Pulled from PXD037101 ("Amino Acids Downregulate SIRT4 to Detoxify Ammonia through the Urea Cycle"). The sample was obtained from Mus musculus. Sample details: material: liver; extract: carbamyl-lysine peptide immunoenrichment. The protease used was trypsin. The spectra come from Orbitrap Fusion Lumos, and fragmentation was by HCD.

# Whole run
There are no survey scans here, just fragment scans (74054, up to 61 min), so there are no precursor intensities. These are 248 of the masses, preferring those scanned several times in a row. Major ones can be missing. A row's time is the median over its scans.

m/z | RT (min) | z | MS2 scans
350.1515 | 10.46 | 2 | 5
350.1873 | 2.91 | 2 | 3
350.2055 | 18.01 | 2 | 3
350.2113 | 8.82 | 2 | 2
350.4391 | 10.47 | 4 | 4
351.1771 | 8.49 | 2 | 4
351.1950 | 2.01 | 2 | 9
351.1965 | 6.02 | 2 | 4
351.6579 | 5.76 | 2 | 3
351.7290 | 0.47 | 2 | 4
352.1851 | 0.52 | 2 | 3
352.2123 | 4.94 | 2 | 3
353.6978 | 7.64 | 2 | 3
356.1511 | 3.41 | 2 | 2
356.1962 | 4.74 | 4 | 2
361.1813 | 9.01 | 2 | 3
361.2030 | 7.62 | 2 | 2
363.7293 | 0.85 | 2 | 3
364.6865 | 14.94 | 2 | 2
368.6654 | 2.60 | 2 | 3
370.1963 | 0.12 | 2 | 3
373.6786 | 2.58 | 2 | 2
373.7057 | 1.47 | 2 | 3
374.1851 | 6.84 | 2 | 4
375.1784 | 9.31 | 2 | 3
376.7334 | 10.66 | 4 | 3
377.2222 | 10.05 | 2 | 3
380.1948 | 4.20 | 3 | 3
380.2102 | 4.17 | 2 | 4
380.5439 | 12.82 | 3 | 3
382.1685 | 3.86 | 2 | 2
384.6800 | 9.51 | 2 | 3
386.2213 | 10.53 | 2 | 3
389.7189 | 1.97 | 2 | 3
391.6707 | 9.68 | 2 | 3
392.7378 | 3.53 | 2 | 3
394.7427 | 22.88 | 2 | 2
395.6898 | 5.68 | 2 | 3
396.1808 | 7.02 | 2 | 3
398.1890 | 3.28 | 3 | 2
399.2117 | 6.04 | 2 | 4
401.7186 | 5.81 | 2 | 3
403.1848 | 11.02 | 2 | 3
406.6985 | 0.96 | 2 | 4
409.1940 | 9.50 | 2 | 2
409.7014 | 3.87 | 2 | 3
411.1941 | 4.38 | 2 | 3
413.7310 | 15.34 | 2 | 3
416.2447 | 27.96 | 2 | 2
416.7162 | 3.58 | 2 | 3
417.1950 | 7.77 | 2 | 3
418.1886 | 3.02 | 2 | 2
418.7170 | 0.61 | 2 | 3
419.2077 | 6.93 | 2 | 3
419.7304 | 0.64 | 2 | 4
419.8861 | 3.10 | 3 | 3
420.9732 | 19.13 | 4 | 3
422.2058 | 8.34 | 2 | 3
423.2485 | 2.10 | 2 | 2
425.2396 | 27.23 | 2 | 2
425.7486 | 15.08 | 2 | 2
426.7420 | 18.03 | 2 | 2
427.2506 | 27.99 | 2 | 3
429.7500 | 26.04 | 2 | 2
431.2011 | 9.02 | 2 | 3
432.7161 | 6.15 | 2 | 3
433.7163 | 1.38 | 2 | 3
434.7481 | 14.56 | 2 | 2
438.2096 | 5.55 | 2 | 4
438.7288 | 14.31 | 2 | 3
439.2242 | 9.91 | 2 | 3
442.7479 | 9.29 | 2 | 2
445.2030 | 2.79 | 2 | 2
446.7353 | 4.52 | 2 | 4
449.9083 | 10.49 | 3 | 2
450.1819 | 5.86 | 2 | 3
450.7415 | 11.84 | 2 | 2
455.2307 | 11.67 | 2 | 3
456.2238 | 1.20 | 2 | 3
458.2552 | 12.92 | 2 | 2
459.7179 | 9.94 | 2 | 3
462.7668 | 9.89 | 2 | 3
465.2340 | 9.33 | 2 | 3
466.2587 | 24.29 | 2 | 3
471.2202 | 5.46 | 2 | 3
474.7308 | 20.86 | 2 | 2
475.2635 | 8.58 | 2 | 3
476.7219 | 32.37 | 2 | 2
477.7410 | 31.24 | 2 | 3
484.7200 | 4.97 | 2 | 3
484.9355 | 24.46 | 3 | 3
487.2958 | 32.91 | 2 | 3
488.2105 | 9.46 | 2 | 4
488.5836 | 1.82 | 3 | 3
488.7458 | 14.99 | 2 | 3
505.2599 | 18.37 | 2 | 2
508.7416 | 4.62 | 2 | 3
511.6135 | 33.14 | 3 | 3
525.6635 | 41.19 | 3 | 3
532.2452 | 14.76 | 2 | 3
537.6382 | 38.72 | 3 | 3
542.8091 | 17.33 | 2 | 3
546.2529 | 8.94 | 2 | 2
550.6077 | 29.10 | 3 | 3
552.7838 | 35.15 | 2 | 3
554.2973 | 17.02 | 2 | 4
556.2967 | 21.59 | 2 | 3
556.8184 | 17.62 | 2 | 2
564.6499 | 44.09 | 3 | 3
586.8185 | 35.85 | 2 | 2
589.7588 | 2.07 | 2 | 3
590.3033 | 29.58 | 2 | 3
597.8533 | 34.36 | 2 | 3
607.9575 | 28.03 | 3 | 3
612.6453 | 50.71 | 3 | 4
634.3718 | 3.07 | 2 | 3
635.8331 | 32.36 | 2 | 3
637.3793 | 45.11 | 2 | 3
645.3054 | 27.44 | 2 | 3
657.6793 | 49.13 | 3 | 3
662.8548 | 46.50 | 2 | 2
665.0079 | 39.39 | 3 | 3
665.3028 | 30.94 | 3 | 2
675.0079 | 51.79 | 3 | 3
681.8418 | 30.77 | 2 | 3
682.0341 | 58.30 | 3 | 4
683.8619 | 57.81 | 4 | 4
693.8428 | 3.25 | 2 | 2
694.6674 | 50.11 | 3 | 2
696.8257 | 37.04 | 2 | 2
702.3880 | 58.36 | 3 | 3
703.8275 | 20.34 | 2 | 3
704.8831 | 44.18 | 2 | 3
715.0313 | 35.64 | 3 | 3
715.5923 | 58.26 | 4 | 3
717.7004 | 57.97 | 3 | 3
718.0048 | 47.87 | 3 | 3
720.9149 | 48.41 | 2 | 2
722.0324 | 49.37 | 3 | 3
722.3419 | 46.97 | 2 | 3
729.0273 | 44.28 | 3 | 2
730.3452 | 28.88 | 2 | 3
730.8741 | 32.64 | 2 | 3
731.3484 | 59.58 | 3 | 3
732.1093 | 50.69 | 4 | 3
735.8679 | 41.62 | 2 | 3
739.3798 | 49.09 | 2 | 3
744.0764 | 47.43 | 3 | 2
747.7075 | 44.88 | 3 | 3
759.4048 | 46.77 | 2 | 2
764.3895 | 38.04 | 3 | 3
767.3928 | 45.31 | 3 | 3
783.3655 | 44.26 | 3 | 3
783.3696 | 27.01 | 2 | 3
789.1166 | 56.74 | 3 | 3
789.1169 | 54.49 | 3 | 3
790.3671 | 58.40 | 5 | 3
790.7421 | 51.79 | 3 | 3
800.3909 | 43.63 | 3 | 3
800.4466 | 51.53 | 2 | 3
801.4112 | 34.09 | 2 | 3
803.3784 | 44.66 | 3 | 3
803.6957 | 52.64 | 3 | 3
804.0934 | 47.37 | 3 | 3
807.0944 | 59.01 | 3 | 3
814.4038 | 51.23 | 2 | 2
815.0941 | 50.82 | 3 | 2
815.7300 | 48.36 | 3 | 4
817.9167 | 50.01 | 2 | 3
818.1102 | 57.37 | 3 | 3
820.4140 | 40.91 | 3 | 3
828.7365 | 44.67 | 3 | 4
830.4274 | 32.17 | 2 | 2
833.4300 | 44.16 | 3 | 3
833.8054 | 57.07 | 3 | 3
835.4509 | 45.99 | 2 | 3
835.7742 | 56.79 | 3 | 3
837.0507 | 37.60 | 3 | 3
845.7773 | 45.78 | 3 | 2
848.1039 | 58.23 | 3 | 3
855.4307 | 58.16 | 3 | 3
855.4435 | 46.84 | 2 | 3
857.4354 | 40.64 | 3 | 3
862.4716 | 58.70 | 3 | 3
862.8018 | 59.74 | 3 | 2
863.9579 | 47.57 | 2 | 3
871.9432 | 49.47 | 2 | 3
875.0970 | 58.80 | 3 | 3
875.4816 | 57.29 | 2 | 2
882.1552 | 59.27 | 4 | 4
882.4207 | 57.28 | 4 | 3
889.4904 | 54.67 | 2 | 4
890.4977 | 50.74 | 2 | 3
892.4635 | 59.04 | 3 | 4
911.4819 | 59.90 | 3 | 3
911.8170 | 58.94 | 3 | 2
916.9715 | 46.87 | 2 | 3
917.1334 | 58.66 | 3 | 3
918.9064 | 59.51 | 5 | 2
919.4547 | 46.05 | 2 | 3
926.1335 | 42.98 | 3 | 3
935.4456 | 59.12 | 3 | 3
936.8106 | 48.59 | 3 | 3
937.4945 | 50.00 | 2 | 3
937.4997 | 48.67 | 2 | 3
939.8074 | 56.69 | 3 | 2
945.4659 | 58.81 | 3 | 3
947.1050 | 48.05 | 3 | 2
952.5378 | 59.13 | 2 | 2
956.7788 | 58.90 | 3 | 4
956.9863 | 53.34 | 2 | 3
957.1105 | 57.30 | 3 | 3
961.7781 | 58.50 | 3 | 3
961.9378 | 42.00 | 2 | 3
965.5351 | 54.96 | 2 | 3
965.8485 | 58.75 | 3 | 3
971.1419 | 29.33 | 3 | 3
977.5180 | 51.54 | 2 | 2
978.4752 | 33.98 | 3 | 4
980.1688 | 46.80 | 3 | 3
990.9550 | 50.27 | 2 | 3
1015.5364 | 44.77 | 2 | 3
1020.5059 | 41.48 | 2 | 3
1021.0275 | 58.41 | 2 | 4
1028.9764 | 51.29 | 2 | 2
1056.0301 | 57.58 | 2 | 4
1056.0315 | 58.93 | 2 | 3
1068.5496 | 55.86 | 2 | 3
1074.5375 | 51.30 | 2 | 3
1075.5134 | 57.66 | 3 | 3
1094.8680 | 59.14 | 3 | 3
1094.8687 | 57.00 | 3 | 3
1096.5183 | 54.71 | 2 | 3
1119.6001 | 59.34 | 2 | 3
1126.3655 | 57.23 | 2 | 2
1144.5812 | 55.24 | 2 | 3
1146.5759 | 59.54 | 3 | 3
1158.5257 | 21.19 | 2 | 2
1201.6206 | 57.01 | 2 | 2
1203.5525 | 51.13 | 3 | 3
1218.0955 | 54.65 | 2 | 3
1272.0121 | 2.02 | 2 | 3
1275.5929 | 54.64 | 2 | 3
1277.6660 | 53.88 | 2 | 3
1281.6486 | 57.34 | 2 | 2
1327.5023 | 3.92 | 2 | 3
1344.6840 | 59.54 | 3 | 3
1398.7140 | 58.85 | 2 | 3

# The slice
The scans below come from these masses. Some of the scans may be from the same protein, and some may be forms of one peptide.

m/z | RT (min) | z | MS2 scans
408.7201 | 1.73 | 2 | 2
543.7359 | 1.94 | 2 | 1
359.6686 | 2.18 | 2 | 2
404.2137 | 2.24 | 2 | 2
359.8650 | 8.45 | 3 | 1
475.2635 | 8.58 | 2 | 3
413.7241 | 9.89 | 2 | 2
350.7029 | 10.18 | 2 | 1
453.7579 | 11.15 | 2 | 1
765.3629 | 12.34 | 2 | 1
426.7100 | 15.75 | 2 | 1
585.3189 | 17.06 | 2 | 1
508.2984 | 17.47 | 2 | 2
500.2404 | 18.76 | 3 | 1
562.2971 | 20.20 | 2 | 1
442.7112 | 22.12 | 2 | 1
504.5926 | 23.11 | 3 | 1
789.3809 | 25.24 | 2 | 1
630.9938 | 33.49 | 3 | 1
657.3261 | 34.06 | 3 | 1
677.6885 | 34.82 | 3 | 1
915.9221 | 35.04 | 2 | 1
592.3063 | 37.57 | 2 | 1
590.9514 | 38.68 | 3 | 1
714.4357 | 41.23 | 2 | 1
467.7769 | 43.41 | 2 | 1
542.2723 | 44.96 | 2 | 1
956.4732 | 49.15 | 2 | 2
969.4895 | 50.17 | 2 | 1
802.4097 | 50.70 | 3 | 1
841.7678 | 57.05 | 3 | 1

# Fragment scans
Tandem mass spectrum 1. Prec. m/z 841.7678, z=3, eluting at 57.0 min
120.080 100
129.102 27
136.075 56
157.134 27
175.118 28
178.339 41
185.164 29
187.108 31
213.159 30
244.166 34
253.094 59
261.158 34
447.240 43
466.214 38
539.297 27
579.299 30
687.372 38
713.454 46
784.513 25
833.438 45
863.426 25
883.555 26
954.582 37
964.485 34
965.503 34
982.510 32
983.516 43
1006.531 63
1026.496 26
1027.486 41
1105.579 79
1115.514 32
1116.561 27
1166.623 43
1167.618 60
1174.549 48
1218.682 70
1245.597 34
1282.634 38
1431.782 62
What each peak is: 244.166: y2, 863.426: y7, 1026.496: y8, 982.510: b11, 1166.623: b13, 129.102: y1-H2O, 964.485: b11-H2O, 539.297: b12-H2O(2+), 120.080: immonium F, 136.075: immonium Y, 1167.618: b13 13C
Interpretation: AGLVAGHGFATLALAFYDFEDLPK
Probability correct: 0.60
Not ruled out: none close

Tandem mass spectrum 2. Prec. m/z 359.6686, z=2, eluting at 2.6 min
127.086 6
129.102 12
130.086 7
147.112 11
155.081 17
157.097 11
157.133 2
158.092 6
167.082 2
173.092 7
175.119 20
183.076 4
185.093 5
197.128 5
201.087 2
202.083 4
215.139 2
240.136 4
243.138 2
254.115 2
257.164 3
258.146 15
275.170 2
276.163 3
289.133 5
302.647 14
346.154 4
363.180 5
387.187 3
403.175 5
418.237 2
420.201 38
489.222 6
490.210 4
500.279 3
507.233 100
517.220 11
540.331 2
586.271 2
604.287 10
What each peak is: 175.119: y1, 363.180: y3, 420.201: y4, 507.233: y5, 604.287: y6, 302.647: y6(2+), 158.092: y1-NH3, 289.133: y2-NH3, 346.154: y3-NH3, 403.175: y4-NH3, 489.222: y5-H2O, 490.210: y5-NH3, 586.271: y6-H2O, 127.086: internal-GP-CO, 155.081: internal-GP, 157.097: internal-PS-CO, 167.082: internal-PS-H2O, 185.093: internal-PS, 202.083: internal-SGG
Interpretation: GGPSGGMR
Probability correct: 0.99
Not ruled out: none close

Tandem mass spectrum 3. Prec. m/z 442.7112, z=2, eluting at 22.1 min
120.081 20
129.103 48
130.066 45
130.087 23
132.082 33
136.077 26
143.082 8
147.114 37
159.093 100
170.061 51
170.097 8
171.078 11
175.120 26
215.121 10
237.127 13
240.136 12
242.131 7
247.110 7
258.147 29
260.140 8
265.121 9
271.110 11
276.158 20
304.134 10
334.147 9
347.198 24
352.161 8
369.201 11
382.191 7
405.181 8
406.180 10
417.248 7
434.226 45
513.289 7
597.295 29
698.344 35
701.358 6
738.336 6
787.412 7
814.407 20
What each peak is: 147.114: y1, 276.158: y2, 347.198: y3, 434.226: y4, 597.295: y5, 698.344: y6, 129.103: y1-H2O, 130.087: y1-NH3, 258.147: y2-H2O, 260.140: a2, 237.127: internal-TY-CO, 247.110: internal-TY-H2O, 265.121: internal-TY, 136.077: immonium Y, 159.093: immonium W
Interpretation: WTYSAEK
Probability correct: 0.99
Not ruled out: none close

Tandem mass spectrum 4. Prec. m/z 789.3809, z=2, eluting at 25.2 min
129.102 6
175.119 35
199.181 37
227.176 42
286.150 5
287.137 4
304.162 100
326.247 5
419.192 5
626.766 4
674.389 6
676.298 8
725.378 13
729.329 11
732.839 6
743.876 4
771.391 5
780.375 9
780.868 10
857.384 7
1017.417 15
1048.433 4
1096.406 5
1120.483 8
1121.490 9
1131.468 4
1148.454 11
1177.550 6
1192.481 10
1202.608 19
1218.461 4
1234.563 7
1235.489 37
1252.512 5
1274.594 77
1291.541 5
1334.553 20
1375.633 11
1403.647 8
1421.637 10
What each peak is: 175.119: y1, 304.162: y2, 419.192: y3, 1252.512: y10, 626.766: y10(2+), 676.298: y11(2+), 732.839: y12(2+), 227.176: b2, 326.247: b3, 1274.594: b11, 1403.647: b12, 286.150: y2-H2O, 287.137: y2-NH3, 729.329: y6-NH3, 857.384: y7-NH3, 1017.417: y8-NH3, 1148.454: y9-NH3, 1235.489: y10-NH3, 1334.553: y11-NH3, 199.181: a2, 780.375: precursor-H2O(2+), 780.868: precursor-NH3(2+)
Interpretation: LLVSMC[Carbamidomethyl]QGNRDER
Probability correct: 0.99
Not ruled out: none close

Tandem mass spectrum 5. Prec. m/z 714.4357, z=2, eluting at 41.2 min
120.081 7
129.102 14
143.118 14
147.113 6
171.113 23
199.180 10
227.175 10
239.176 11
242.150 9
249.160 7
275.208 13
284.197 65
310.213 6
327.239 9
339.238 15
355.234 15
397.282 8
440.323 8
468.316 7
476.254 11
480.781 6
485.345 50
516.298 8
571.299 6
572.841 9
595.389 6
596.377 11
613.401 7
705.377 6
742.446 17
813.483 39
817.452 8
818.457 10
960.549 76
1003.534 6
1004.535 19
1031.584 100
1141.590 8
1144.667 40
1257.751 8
What each peak is: 147.113: y1, 275.208: y2, 485.345: y4, 613.401: y5, 742.446: y6, 813.483: y7, 960.549: y8, 480.781: y8(2+), 1031.584: y9, 516.298: y9(2+), 1144.667: y10, 572.841: y10(2+), 1257.751: y11, 171.113: b2, 284.197: b3, 397.282: b4, 468.316: b5, 129.102: y1-H2O, 596.377: y5-NH3, 143.118: a2, 440.323: a5, 199.180: internal-LL-CO, 227.175: internal-LL, 339.238: internal-PIK, 120.081: immonium F
Interpretation: GLLLAFAEQPIKK
Probability correct: 0.99
Not ruled out: none close

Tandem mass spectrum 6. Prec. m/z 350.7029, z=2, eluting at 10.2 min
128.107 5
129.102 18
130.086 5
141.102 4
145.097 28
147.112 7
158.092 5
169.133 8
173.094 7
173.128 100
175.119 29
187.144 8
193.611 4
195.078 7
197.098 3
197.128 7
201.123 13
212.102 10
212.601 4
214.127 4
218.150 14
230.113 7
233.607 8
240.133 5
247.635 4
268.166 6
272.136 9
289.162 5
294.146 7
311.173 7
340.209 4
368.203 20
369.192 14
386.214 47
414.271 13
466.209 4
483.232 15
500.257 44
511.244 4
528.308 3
What each peak is: 147.112: y1, 218.150: y2, 414.271: y4, 528.308: y5, 173.094: b2, 129.102: y1-H2O, 130.086: y1-NH3, 201.123: y2-NH3, 145.097: a2
Interpretation: TANPVAK
Probability correct: 0.95
Not ruled out: none close

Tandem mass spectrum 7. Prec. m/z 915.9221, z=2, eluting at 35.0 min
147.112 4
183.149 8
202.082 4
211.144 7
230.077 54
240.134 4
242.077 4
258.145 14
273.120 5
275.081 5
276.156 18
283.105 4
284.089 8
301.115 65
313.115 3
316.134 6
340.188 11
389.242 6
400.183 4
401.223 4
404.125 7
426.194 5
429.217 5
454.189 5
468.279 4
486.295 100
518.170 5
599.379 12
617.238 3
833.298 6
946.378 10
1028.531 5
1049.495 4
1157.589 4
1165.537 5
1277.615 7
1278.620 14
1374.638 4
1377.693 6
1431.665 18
What each peak is: 147.112: y1, 276.156: y2, 389.242: y3, 486.295: y4, 599.379: y5, 1028.531: y9, 1157.589: y10, 1374.638: y12, 1431.665: y13, 230.077: b2, 301.115: b3, 400.183: b4, 258.145: y2-H2O, 468.279: y4-H2O, 283.105: b3-H2O, 284.089: b3-NH3, 202.082: a2, 273.120: a3, 183.149: internal-IP-CO, 211.144: internal-IP, 275.081: internal-GGC[Carbamidomethyl], 316.134: internal-PSM, 340.188: internal-PIE, 404.125: internal-C[Carbamidomethyl]EN, 429.217: internal-PSMI
Interpretation: NDAVGGC[Carbamidomethyl]ENPSMIPIEK
Probability correct: 0.99
Not ruled out: none close

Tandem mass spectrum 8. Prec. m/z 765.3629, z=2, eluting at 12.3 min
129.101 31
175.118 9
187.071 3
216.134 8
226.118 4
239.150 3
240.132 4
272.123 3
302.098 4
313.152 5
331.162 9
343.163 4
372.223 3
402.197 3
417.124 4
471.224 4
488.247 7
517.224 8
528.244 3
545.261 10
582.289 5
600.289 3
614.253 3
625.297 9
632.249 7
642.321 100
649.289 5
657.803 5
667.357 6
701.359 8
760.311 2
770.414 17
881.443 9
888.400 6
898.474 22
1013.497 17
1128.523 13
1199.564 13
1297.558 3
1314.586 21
What each peak is: 175.118: y1, 488.247: y4, 545.261: y5, 642.321: y6, 770.414: y7, 898.474: y8, 1013.497: y9, 1128.523: y10, 1199.564: y11, 600.289: y11(2+), 1314.586: y12, 657.803: y12(2+), 216.134: b2, 331.162: b3, 402.197: b4, 517.224: b5, 632.249: b6, 760.311: b7, 888.400: b8, 471.224: y4-NH3, 528.244: y5-NH3, 625.297: y6-NH3, 881.443: y8-NH3, 1297.558: y12-NH3, 649.289: y12-NH3(2+), 313.152: b3-H2O, 187.071: internal-DA, 302.098: internal-DAD, 417.124: internal-DADD
Interpretation: SKDADDQKPGPSER
Probability correct: 0.99
Not ruled out: none close

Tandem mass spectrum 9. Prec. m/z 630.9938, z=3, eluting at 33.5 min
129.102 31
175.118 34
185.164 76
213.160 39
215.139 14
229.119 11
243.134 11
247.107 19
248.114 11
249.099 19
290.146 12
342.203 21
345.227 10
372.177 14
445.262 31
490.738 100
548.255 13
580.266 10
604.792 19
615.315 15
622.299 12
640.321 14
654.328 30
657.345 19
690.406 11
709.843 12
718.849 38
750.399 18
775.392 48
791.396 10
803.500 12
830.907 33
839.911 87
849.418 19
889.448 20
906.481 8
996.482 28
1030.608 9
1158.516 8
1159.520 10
What each peak is: 175.118: y1, 445.262: y4, 657.345: y6, 490.738: y9(2+), 548.255: y10(2+), 604.792: y11(2+), 654.328: y12(2+), 718.849: y13(2+), 775.392: y14(2+), 839.911: y15(2+), 889.448: y16(2+), 213.160: b2, 342.203: b3, 640.321: y6-NH3, 709.843: y13-H2O(2+), 830.907: y15-H2O(2+), 185.164: a2, 215.139: internal-EL-CO, 229.119: internal-VE, 243.134: internal-EL, 372.177: internal-ELE
Interpretation: LVELEVLDGHEPDGGRR
Probability correct: 0.99
Not ruled out: none close

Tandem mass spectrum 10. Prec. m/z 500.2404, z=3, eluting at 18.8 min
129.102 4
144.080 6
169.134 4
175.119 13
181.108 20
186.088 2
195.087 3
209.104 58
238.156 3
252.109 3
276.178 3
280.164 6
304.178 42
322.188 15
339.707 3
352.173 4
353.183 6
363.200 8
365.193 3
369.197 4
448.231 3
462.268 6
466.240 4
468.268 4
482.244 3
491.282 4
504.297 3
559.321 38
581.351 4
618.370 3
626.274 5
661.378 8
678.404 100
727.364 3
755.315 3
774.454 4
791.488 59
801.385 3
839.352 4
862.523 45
What each peak is: 175.119: y1, 363.200: y3, 462.268: y4, 559.321: y5, 280.164: y5(2+), 195.087: b2, 252.109: b3, 365.193: b4, 466.240: b5, 626.274: b6, 755.315: b7, 448.231: b5-H2O
Interpretation: GHGLTC[Carbamidomethyl]EGQPVTSR
Probability correct: 0.99
Not ruled out: none close
Probably co-isolated: HALPLVGHR, 2+, precursor 500.30. Ions: 209.104: b2, 322.188: b3, 369.197: y3, 468.268: y4, 581.351: y5, 678.404: y6, 791.488: y7, 862.523: y8

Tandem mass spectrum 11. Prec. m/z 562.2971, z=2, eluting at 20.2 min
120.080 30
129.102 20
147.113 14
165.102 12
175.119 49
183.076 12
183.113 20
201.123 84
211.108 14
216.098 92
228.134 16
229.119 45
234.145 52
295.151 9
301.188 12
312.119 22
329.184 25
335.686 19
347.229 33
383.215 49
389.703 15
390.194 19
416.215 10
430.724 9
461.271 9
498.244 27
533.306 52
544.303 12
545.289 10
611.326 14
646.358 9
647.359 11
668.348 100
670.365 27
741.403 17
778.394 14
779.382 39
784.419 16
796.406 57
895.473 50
What each peak is: 175.119: y1, 383.215: y3, 498.244: y4, 611.326: y5, 668.348: y6, 796.406: y7, 895.473: y8, 229.119: b2, 295.151: y2-NH3, 778.394: y7-H2O, 779.382: y7-NH3, 389.703: y7-H2O(2+), 390.194: y7-NH3(2+), 211.108: b2-H2O, 201.123: a2, 228.134: internal-VQ
Interpretation: EVVQGIDAHR
Probability correct: 0.99
Not ruled out: none close

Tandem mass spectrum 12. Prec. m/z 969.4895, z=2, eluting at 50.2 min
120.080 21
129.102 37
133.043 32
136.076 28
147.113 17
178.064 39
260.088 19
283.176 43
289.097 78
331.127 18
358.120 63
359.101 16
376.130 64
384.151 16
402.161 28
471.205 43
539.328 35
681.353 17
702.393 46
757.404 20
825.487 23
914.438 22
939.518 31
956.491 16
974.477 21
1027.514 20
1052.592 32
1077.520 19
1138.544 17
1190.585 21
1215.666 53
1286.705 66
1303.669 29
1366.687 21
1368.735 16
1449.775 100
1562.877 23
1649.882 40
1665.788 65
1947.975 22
What each peak is: 147.113: y1, 825.487: y7, 939.518: y8, 1052.592: y9, 1215.666: y10, 1286.705: y11, 1449.775: y12, 1562.877: y13, 1649.882: y14, 289.097: b2, 376.130: b3, 129.102: y1-H2O, 358.120: b3-H2O, 359.101: b3-NH3, 471.205: b4-H2O, 133.043: a1, 136.076: immonium Y
Interpretation: C[Carbamidomethyl]QSIYAYLNSHLDLIK
Probability correct: 0.99
Not ruled out: none close

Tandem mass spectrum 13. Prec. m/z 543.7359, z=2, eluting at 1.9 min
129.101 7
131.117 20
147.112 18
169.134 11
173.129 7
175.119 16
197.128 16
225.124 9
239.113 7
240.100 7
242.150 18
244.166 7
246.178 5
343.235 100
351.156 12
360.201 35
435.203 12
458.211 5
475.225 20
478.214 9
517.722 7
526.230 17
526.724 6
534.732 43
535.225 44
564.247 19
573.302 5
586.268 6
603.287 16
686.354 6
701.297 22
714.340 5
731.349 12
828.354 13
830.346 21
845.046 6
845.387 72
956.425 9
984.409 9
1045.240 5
What each peak is: 175.119: y1, 435.203: y3, 564.247: y4, 351.156: y5(2+), 830.346: y6, 239.113: b2-H2O, 240.100: b2-NH3, 534.732: precursor-H2O(2+), 535.225: precursor-NH3(2+)
Interpretation: QQEHEMER
Probability correct: 0.99
Not ruled out: none close

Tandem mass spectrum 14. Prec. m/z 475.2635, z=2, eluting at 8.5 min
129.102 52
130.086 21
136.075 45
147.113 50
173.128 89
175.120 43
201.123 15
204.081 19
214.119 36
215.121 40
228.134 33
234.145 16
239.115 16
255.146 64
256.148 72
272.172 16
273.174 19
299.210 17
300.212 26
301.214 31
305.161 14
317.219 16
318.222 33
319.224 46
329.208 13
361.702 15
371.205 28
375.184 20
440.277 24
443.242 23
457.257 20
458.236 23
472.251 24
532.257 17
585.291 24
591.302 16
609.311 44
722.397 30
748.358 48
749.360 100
What each peak is: 147.113: y1, 234.145: y2, 371.205: y3, 472.251: y4, 609.311: y5, 305.161: y5(2+), 722.397: y6, 361.702: y6(2+), 228.134: b3, 129.102: y1-H2O, 130.086: y1-NH3, 591.302: y5-H2O
Interpretation: GAVIHTHSK
Probability correct: 0.99
Not ruled out: none close

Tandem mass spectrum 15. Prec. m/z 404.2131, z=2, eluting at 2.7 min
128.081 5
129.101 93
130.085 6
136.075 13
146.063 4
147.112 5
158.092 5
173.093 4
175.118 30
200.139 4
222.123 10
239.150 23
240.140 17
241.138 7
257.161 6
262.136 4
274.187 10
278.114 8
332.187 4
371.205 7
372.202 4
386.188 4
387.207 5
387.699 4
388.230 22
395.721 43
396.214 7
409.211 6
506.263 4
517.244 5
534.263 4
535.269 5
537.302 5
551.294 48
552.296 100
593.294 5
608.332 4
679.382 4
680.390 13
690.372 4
What each peak is: -
Interpretation: unassigned

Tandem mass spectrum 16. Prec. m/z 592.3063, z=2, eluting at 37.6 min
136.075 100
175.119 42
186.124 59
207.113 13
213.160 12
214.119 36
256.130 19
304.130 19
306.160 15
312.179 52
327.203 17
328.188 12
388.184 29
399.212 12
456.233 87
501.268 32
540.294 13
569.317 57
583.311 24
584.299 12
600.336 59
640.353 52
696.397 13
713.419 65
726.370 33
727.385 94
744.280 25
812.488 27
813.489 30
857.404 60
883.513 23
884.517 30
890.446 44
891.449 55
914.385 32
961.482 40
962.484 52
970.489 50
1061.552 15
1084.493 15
What each peak is: 175.119: y1, 312.179: y2, 540.294: y4, 726.370: y5, 857.404: y6, 970.489: y7, 214.119: b2, 327.203: b3, 186.124: a2
Interpretation: NVIMWLDHR
Probability correct: 0.99
Not ruled out: none close

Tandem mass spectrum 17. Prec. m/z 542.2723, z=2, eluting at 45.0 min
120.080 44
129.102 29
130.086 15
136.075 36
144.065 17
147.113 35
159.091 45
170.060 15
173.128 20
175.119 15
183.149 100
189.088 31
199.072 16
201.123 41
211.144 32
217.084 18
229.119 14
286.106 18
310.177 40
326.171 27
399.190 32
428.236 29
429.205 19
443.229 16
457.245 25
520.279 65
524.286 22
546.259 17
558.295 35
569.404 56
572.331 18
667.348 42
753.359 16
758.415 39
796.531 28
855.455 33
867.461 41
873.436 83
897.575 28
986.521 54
What each peak is: 147.113: y1, 520.279: y4, 667.348: y5, 867.461: y7, 217.084: b2, 129.102: y1-H2O, 130.086: y1-NH3, 199.072: b2-H2O, 286.106: b3-H2O, 399.190: b4-H2O, 546.259: b5-H2O, 189.088: a2, 120.080: immonium F
Interpretation: DTSLFPFEK
Probability correct: 0.99
Not ruled out: none close

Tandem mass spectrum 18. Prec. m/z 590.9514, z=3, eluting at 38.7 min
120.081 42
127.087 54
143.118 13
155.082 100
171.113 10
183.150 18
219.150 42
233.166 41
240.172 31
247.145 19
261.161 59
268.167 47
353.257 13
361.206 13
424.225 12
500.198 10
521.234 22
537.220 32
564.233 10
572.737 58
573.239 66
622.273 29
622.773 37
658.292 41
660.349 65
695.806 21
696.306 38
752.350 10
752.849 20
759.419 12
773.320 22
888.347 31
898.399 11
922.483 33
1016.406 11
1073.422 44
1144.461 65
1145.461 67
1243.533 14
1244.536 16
What each peak is: 361.206: y2, 521.234: y3, 658.292: y4, 773.320: y5, 888.347: y6, 1016.406: y7, 1073.422: y8, 537.220: y8(2+), 1144.461: y9, 572.737: y9(2+), 1243.533: y10, 622.273: y10(2+), 695.806: y11(2+), 752.350: y12(2+), 155.082: b2, 268.167: b3, 500.198: y7-NH3(2+), 127.087: a2, 240.172: a3, 143.118: internal-VA-CO, 171.113: internal-VA, 219.150: internal-FV-CO, 233.166: internal-LF-CO, 247.145: internal-FV, 261.161: internal-LF, 120.081: immonium F, 573.239: y9(2+) 13C, 622.773: y10(2+) 13C, 1145.461: y9 13C, 1244.536: y10 13C
Interpretation: GPILFVAGQDDHC[Carbamidomethyl]WR
Probability correct: 0.99
Not ruled out: none close

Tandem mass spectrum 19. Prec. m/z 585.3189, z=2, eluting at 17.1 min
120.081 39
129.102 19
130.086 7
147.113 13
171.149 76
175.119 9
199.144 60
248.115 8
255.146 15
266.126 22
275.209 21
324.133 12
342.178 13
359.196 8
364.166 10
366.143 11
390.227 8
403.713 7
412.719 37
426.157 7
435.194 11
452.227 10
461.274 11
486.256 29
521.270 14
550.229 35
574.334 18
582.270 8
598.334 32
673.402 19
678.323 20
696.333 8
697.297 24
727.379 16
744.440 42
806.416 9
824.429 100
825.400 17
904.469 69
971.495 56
What each peak is: 147.113: y1, 275.209: y2, 461.274: y4, 598.334: y5, 727.379: y6, 824.429: y7, 412.719: y7(2+), 971.495: y8, 486.256: y8(2+), 199.144: b2, 129.102: y1-H2O, 130.086: y1-NH3, 806.416: y7-H2O, 403.713: y7-H2O(2+), 171.149: a2, 324.133: internal-HAD, 452.227: internal-HADK, 550.229: internal-PEHAD, 678.323: internal-PEHADK, 120.081: immonium F
Interpretation: VVFPEHADKK
Probability correct: 0.99
Not ruled out: none close

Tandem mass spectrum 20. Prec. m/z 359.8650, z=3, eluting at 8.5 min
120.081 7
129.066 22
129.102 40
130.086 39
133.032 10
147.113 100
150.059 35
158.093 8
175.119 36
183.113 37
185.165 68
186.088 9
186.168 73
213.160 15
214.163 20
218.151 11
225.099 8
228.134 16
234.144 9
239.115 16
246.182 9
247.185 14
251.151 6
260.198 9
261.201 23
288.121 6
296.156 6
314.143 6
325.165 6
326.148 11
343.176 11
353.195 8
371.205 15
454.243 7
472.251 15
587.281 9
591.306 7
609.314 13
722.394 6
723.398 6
Compared with scan 14, this peptide measures about 128.06 Da heavier. Shared peaks include that scan's y1, y2, y3, y4, y5 and y6.
What each peak is: 147.113: y1, 234.144: y2, 371.205: y3, 472.251: y4, 609.314: y5, 722.394: y6, 129.066: b2, 186.088: b3, 129.102: y1-H2O, 130.086: y1-NH3, 353.195: y3-H2O, 454.243: y4-H2O, 591.306: y5-H2O, 296.156: y5-H2O(2+), 239.115: b4-H2O, 158.093: a3, 228.134: internal-GAV, 326.148: internal-THS
Interpretation: GAGAVIHTHSK
Probability correct: 0.99
Not ruled out: none close

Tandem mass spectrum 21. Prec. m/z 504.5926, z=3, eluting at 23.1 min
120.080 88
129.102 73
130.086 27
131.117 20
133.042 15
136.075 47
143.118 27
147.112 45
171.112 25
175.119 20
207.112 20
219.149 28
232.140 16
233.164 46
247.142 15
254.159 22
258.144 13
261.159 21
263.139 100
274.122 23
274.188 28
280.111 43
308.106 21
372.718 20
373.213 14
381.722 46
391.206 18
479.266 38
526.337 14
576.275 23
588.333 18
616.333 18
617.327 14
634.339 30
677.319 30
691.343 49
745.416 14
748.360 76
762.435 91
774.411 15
What each peak is: -
Interpretation: unidentified

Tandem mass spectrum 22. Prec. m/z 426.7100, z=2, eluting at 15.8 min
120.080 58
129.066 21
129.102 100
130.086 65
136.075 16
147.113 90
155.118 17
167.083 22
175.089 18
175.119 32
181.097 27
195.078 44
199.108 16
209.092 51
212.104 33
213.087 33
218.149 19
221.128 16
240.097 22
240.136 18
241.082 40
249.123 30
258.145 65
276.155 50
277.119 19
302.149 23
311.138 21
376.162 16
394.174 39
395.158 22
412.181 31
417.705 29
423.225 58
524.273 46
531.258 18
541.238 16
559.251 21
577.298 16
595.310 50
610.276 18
What each peak is: 147.113: y1, 276.155: y2, 423.225: y3, 524.273: y4, 595.310: y5, 129.102: y1-H2O, 130.086: y1-NH3, 258.145: y2-H2O, 577.298: y5-H2O, 240.097: b2-H2O, 241.082: b2-NH3, 311.138: b3-H2O, 412.181: b4-H2O, 559.251: b5-H2O, 417.705: precursor-H2O(2+), 221.128: internal-TF-CO, 249.123: internal-TF, 277.119: internal-FE, 120.080: immonium F
Interpretation: QEATFEK
Probability correct: 0.99
Not ruled out: none close

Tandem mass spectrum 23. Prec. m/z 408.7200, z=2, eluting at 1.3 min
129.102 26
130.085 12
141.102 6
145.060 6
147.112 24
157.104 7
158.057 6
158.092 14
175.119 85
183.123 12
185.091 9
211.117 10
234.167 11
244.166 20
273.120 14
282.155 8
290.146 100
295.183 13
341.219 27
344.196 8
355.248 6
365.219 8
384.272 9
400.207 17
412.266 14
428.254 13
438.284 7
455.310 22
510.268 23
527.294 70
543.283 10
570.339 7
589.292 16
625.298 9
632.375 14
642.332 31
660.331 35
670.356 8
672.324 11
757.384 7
What each peak is: 175.119: y1, 290.146: y2, 589.292: y5, 660.331: y6, 412.266: b4, 527.294: b5, 642.332: b6, 158.092: y1-NH3, 273.120: y2-NH3, 211.117: b2-NH3, 282.155: b3-NH3, 510.268: b5-NH3, 625.298: b6-NH3, 384.272: a4, 400.207: precursor-NH3(2+)
Interpretation: RAALDDR
Probability correct: 0.99
Not ruled out: none close

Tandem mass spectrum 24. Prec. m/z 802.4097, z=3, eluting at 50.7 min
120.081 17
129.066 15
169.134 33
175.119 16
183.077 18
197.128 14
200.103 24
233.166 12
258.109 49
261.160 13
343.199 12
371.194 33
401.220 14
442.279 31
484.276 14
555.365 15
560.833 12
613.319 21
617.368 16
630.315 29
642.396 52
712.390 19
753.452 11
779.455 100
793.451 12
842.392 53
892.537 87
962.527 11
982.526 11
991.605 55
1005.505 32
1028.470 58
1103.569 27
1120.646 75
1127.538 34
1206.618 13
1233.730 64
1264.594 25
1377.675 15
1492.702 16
What each peak is: 175.119: y1, 630.315: y5, 842.392: y7, 1028.470: y8, 1127.538: y9, 1264.594: y10, 1377.675: y11, 1492.702: y12, 1005.505: y17(2+), 1103.569: y19(2+), 200.103: b2, 183.077: b2-NH3, 401.220: internal-PVGF, 120.081: immonium F
Interpretation: AQPVGFLTVDLHVWPDFHGNR
Probability correct: 0.99
Not ruled out: none close

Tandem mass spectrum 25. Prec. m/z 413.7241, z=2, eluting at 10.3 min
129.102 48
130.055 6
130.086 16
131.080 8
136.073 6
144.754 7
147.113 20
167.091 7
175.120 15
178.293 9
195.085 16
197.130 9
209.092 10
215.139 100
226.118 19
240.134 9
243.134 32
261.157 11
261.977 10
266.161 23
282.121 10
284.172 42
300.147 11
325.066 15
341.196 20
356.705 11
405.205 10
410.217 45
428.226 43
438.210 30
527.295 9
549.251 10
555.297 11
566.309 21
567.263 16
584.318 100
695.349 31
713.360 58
What each peak is: 147.113: y1, 284.172: y2, 341.196: y3, 428.226: y4, 527.295: y5, 584.318: y6, 713.360: y7, 243.134: b2, 129.102: y1-H2O, 130.086: y1-NH3, 266.161: y2-H2O, 410.217: y4-H2O, 566.309: y6-H2O, 695.349: y7-H2O, 215.139: a2, 282.121: internal-SGH
Interpretation: LEGVSGHK
Probability correct: 0.99
Not ruled out: none close

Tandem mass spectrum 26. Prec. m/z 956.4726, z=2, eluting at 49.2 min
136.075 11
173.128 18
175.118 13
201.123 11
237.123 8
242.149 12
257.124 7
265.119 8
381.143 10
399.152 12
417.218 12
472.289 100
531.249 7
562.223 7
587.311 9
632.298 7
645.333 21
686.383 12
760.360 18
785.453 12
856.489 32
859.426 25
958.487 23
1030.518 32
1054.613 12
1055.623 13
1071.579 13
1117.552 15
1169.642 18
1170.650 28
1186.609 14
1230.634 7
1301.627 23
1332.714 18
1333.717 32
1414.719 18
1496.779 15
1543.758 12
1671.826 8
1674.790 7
What each peak is: 175.118: y1, 472.289: y4, 587.311: y5, 686.383: y6, 785.453: y7, 856.489: y8, 1054.613: y10, 1169.642: y11, 1332.714: y12, 399.152: b4-H2O, 562.223: b5-H2O, 136.075: immonium Y, 1055.623: y10 13C
Interpretation: EGETYYDVVAVVDPVTR
Probability correct: 0.99
Not ruled out: none close

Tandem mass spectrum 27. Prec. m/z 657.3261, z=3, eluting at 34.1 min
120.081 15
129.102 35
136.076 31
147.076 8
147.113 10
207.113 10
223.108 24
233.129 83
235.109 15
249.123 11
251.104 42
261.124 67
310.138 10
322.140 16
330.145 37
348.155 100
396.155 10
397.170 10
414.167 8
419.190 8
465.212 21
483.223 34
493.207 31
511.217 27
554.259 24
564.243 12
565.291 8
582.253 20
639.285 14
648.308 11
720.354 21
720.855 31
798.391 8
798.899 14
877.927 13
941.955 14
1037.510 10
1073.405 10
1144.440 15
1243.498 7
What each peak is: 1073.405: y8, 1144.440: y9, 120.081: b3-H2O(2+)
Interpretation: AKGPILFVAGQDDHC[Carbamidomethyl]WR
Probability correct: 0.60
Not ruled out: SKGFGFVSFERHEDAQK picked at isotope +1 (0.10)
The fragments do not clearly separate these candidates.

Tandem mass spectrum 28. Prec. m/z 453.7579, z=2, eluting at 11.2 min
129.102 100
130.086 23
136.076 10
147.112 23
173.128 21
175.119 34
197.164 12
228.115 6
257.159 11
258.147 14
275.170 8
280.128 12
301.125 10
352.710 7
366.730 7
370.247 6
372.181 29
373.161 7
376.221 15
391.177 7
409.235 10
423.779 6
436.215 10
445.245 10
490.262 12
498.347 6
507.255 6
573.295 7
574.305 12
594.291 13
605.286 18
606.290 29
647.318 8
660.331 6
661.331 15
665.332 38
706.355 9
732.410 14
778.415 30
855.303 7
What each peak is: 147.112: y1, 275.170: y2, 376.221: y3, 507.255: y4, 594.291: y5, 665.332: y6, 778.415: y7, 129.102: y1-H2O, 130.086: y1-NH3, 257.159: y2-H2O, 258.147: y2-NH3, 647.318: y6-H2O, 445.245: precursor-NH3(2+)
Interpretation: KLASMTQK
Probability correct: 0.99
Not ruled out: none close

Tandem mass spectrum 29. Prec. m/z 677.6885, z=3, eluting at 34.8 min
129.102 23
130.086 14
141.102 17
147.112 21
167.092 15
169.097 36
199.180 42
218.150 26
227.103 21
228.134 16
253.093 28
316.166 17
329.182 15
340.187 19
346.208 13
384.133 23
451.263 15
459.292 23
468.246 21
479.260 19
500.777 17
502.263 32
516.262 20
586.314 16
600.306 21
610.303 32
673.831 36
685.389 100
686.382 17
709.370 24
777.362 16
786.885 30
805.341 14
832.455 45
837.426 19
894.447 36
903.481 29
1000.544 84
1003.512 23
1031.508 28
What each peak is: 147.112: y1, 218.150: y2, 346.208: y3, 459.292: y4, 685.389: y6, 832.455: y7, 1000.544: y9, 500.777: y9(2+), 479.260: b4, 610.303: b5, 709.370: b6, 837.426: b7, 894.447: b8, 1031.508: b9, 516.262: b9(2+), 600.306: b11(2+), 673.831: b12(2+), 786.885: b14(2+), 129.102: y1-H2O, 130.086: y1-NH3, 329.182: y3-NH3, 199.180: a2, 451.263: a4, 1003.512: a9, 141.102: internal-PA-CO, 169.097: internal-PA, 227.103: internal-PE, 228.134: internal-VQ, 253.093: internal-DH, 316.166: internal-PAF, 340.187: internal-PEL, 384.133: internal-DHM, 468.246: internal-PELQ
Interpretation: LIDHMVQGHPAFPELQAK
Probability correct: 0.99
Not ruled out: none close

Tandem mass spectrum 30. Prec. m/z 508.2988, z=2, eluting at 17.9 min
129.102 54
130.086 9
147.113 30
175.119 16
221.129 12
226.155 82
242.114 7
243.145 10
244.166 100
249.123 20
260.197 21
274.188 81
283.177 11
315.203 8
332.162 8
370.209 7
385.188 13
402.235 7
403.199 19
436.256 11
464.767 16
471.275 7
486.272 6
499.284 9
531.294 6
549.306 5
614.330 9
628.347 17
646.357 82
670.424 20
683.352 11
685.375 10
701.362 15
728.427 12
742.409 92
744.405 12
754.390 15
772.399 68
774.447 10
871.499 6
What each peak is: -
Interpretation: no peptide assigned

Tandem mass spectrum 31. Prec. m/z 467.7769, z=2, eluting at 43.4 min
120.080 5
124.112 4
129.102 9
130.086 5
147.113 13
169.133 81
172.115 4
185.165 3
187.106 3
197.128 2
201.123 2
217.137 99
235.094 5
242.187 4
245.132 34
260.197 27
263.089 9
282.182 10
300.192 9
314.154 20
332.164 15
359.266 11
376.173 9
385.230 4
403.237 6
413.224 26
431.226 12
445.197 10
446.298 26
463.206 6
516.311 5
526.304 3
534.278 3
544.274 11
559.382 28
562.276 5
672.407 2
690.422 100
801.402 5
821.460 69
What each peak is: 147.113: y1, 260.197: y2, 359.266: y3, 446.298: y4, 559.382: y5, 690.422: y6, 821.460: y7, 245.132: b2, 376.173: b3, 129.102: y1-H2O, 130.086: y1-NH3, 242.187: y2-H2O, 672.407: y6-H2O, 217.137: a2, 201.123: internal-LS, 235.094: internal-MM-CO, 263.089: internal-MM, 282.182: internal-LSV-H2O, 300.192: internal-LSV, 314.154: internal-MLS-H2O, 332.164: internal-MLS, 463.206: internal-MMLS
Interpretation: IMMLSVLK
Probability correct: 0.99
Not ruled out: none close

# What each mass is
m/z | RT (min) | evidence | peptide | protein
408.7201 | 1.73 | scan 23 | RAALDDR | Safb
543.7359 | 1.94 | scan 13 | QQEHEMER | Mrpl40
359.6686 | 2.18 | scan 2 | GGPSGGMR | G3bp1
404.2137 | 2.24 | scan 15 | unknown | -
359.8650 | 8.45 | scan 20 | GAGAVIHTHSK | Apip
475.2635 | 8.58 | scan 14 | GAVIHTHSK | Apip
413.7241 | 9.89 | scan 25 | LEGVSGHK | Eng
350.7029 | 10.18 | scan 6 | TANPVAK | Tln2
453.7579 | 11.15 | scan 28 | KLASMTQK | Tars2
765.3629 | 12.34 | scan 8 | SKDADDQKPGPSER | Safb
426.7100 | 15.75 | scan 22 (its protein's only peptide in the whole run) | QEATFEK | Tapbpl (rests on one peptide)
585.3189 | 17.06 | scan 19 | VVFPEHADKK | Fggy
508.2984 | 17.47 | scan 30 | unknown | -
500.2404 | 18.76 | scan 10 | GHGLTC[Carbamidomethyl]EGQPVTSR | Fggy
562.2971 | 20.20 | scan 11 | EVVQGIDAHR | Fggy
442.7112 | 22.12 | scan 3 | WTYSAEK | Fggy
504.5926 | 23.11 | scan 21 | unknown | -
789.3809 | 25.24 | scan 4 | LLVSMC[Carbamidomethyl]QGNRDER | Anxa7
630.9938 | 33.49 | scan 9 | LVELEVLDGHEPDGGRR | Acot4
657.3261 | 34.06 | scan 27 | AKGPILFVAGQDDHC[Carbamidomethyl]WR (uncertain) | Acot4, if the peptide is right
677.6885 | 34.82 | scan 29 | LIDHMVQGHPAFPELQAK | Fggy
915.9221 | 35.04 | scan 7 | NDAVGGC[Carbamidomethyl]ENPSMIPIEK | Acot4
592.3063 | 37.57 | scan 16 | NVIMWLDHR | Fggy
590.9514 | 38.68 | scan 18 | GPILFVAGQDDHC[Carbamidomethyl]WR | Acot4
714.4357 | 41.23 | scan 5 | GLLLAFAEQPIKK | Fggy
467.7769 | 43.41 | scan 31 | IMMLSVLK | Uggt1
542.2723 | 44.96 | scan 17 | DTSLFPFEK | Mrpl40
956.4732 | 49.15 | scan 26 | EGETYYDVVAVVDPVTR | Uggt1
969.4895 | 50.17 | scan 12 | C[Carbamidomethyl]QSIYAYLNSHLDLIK | Fggy
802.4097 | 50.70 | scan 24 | AQPVGFLTVDLHVWPDFHGNR | Fggy
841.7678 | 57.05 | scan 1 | AGLVAGHGFATLALAFYDFEDLPK (uncertain) | Acot4, if the peptide is right

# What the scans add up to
- Scans 3, 5, 10, 11, 12, 16, 19, 24 and 29: 9 peptides of FGGY carbohydrate kinase domain-containing protein (Fggy, A2AJL3). These scans cover residues 32-44, 69-78, 111-119, 195-201, 276-289, 338-355, 360-375, 377-397 and 517-526 of its 552 residues.
- Scans 7, 9 and 18: 3 peptides of Peroxisomal succinyl-coenzyme A thioesterase (Acot4, Q8BWN8). These scans cover residues 103-119, 297-313 and 316-330 of its 421 residues. Scans 1 and 27 may belong here too.
- Scans 8 and 23: 2 peptides of Scaffold attachment factor B1 (Safb, D3YXK2). These scans cover residues 558-571 and 751-757 of its 937 residues.
- Scans 13 and 17: 2 peptides of Large ribosomal subunit protein mL40 (Mrpl40, Q9Z2Q5). These scans cover residues 126-133 and 165-173 of its 206 residues.
- Scans 14 and 20: 2 peptides of Methylthioribulose-1-phosphate dehydratase (Apip, Q9WVQ5). These scans cover residues 108-118 of its 241 residues.
- Scans 26 and 31: 2 peptides of UDP-glucose:glycoprotein glucosyltransferase 1 (Uggt1, Q6P5E4). These scans cover residues 982-998 and 1273-1280 of its 1551 residues.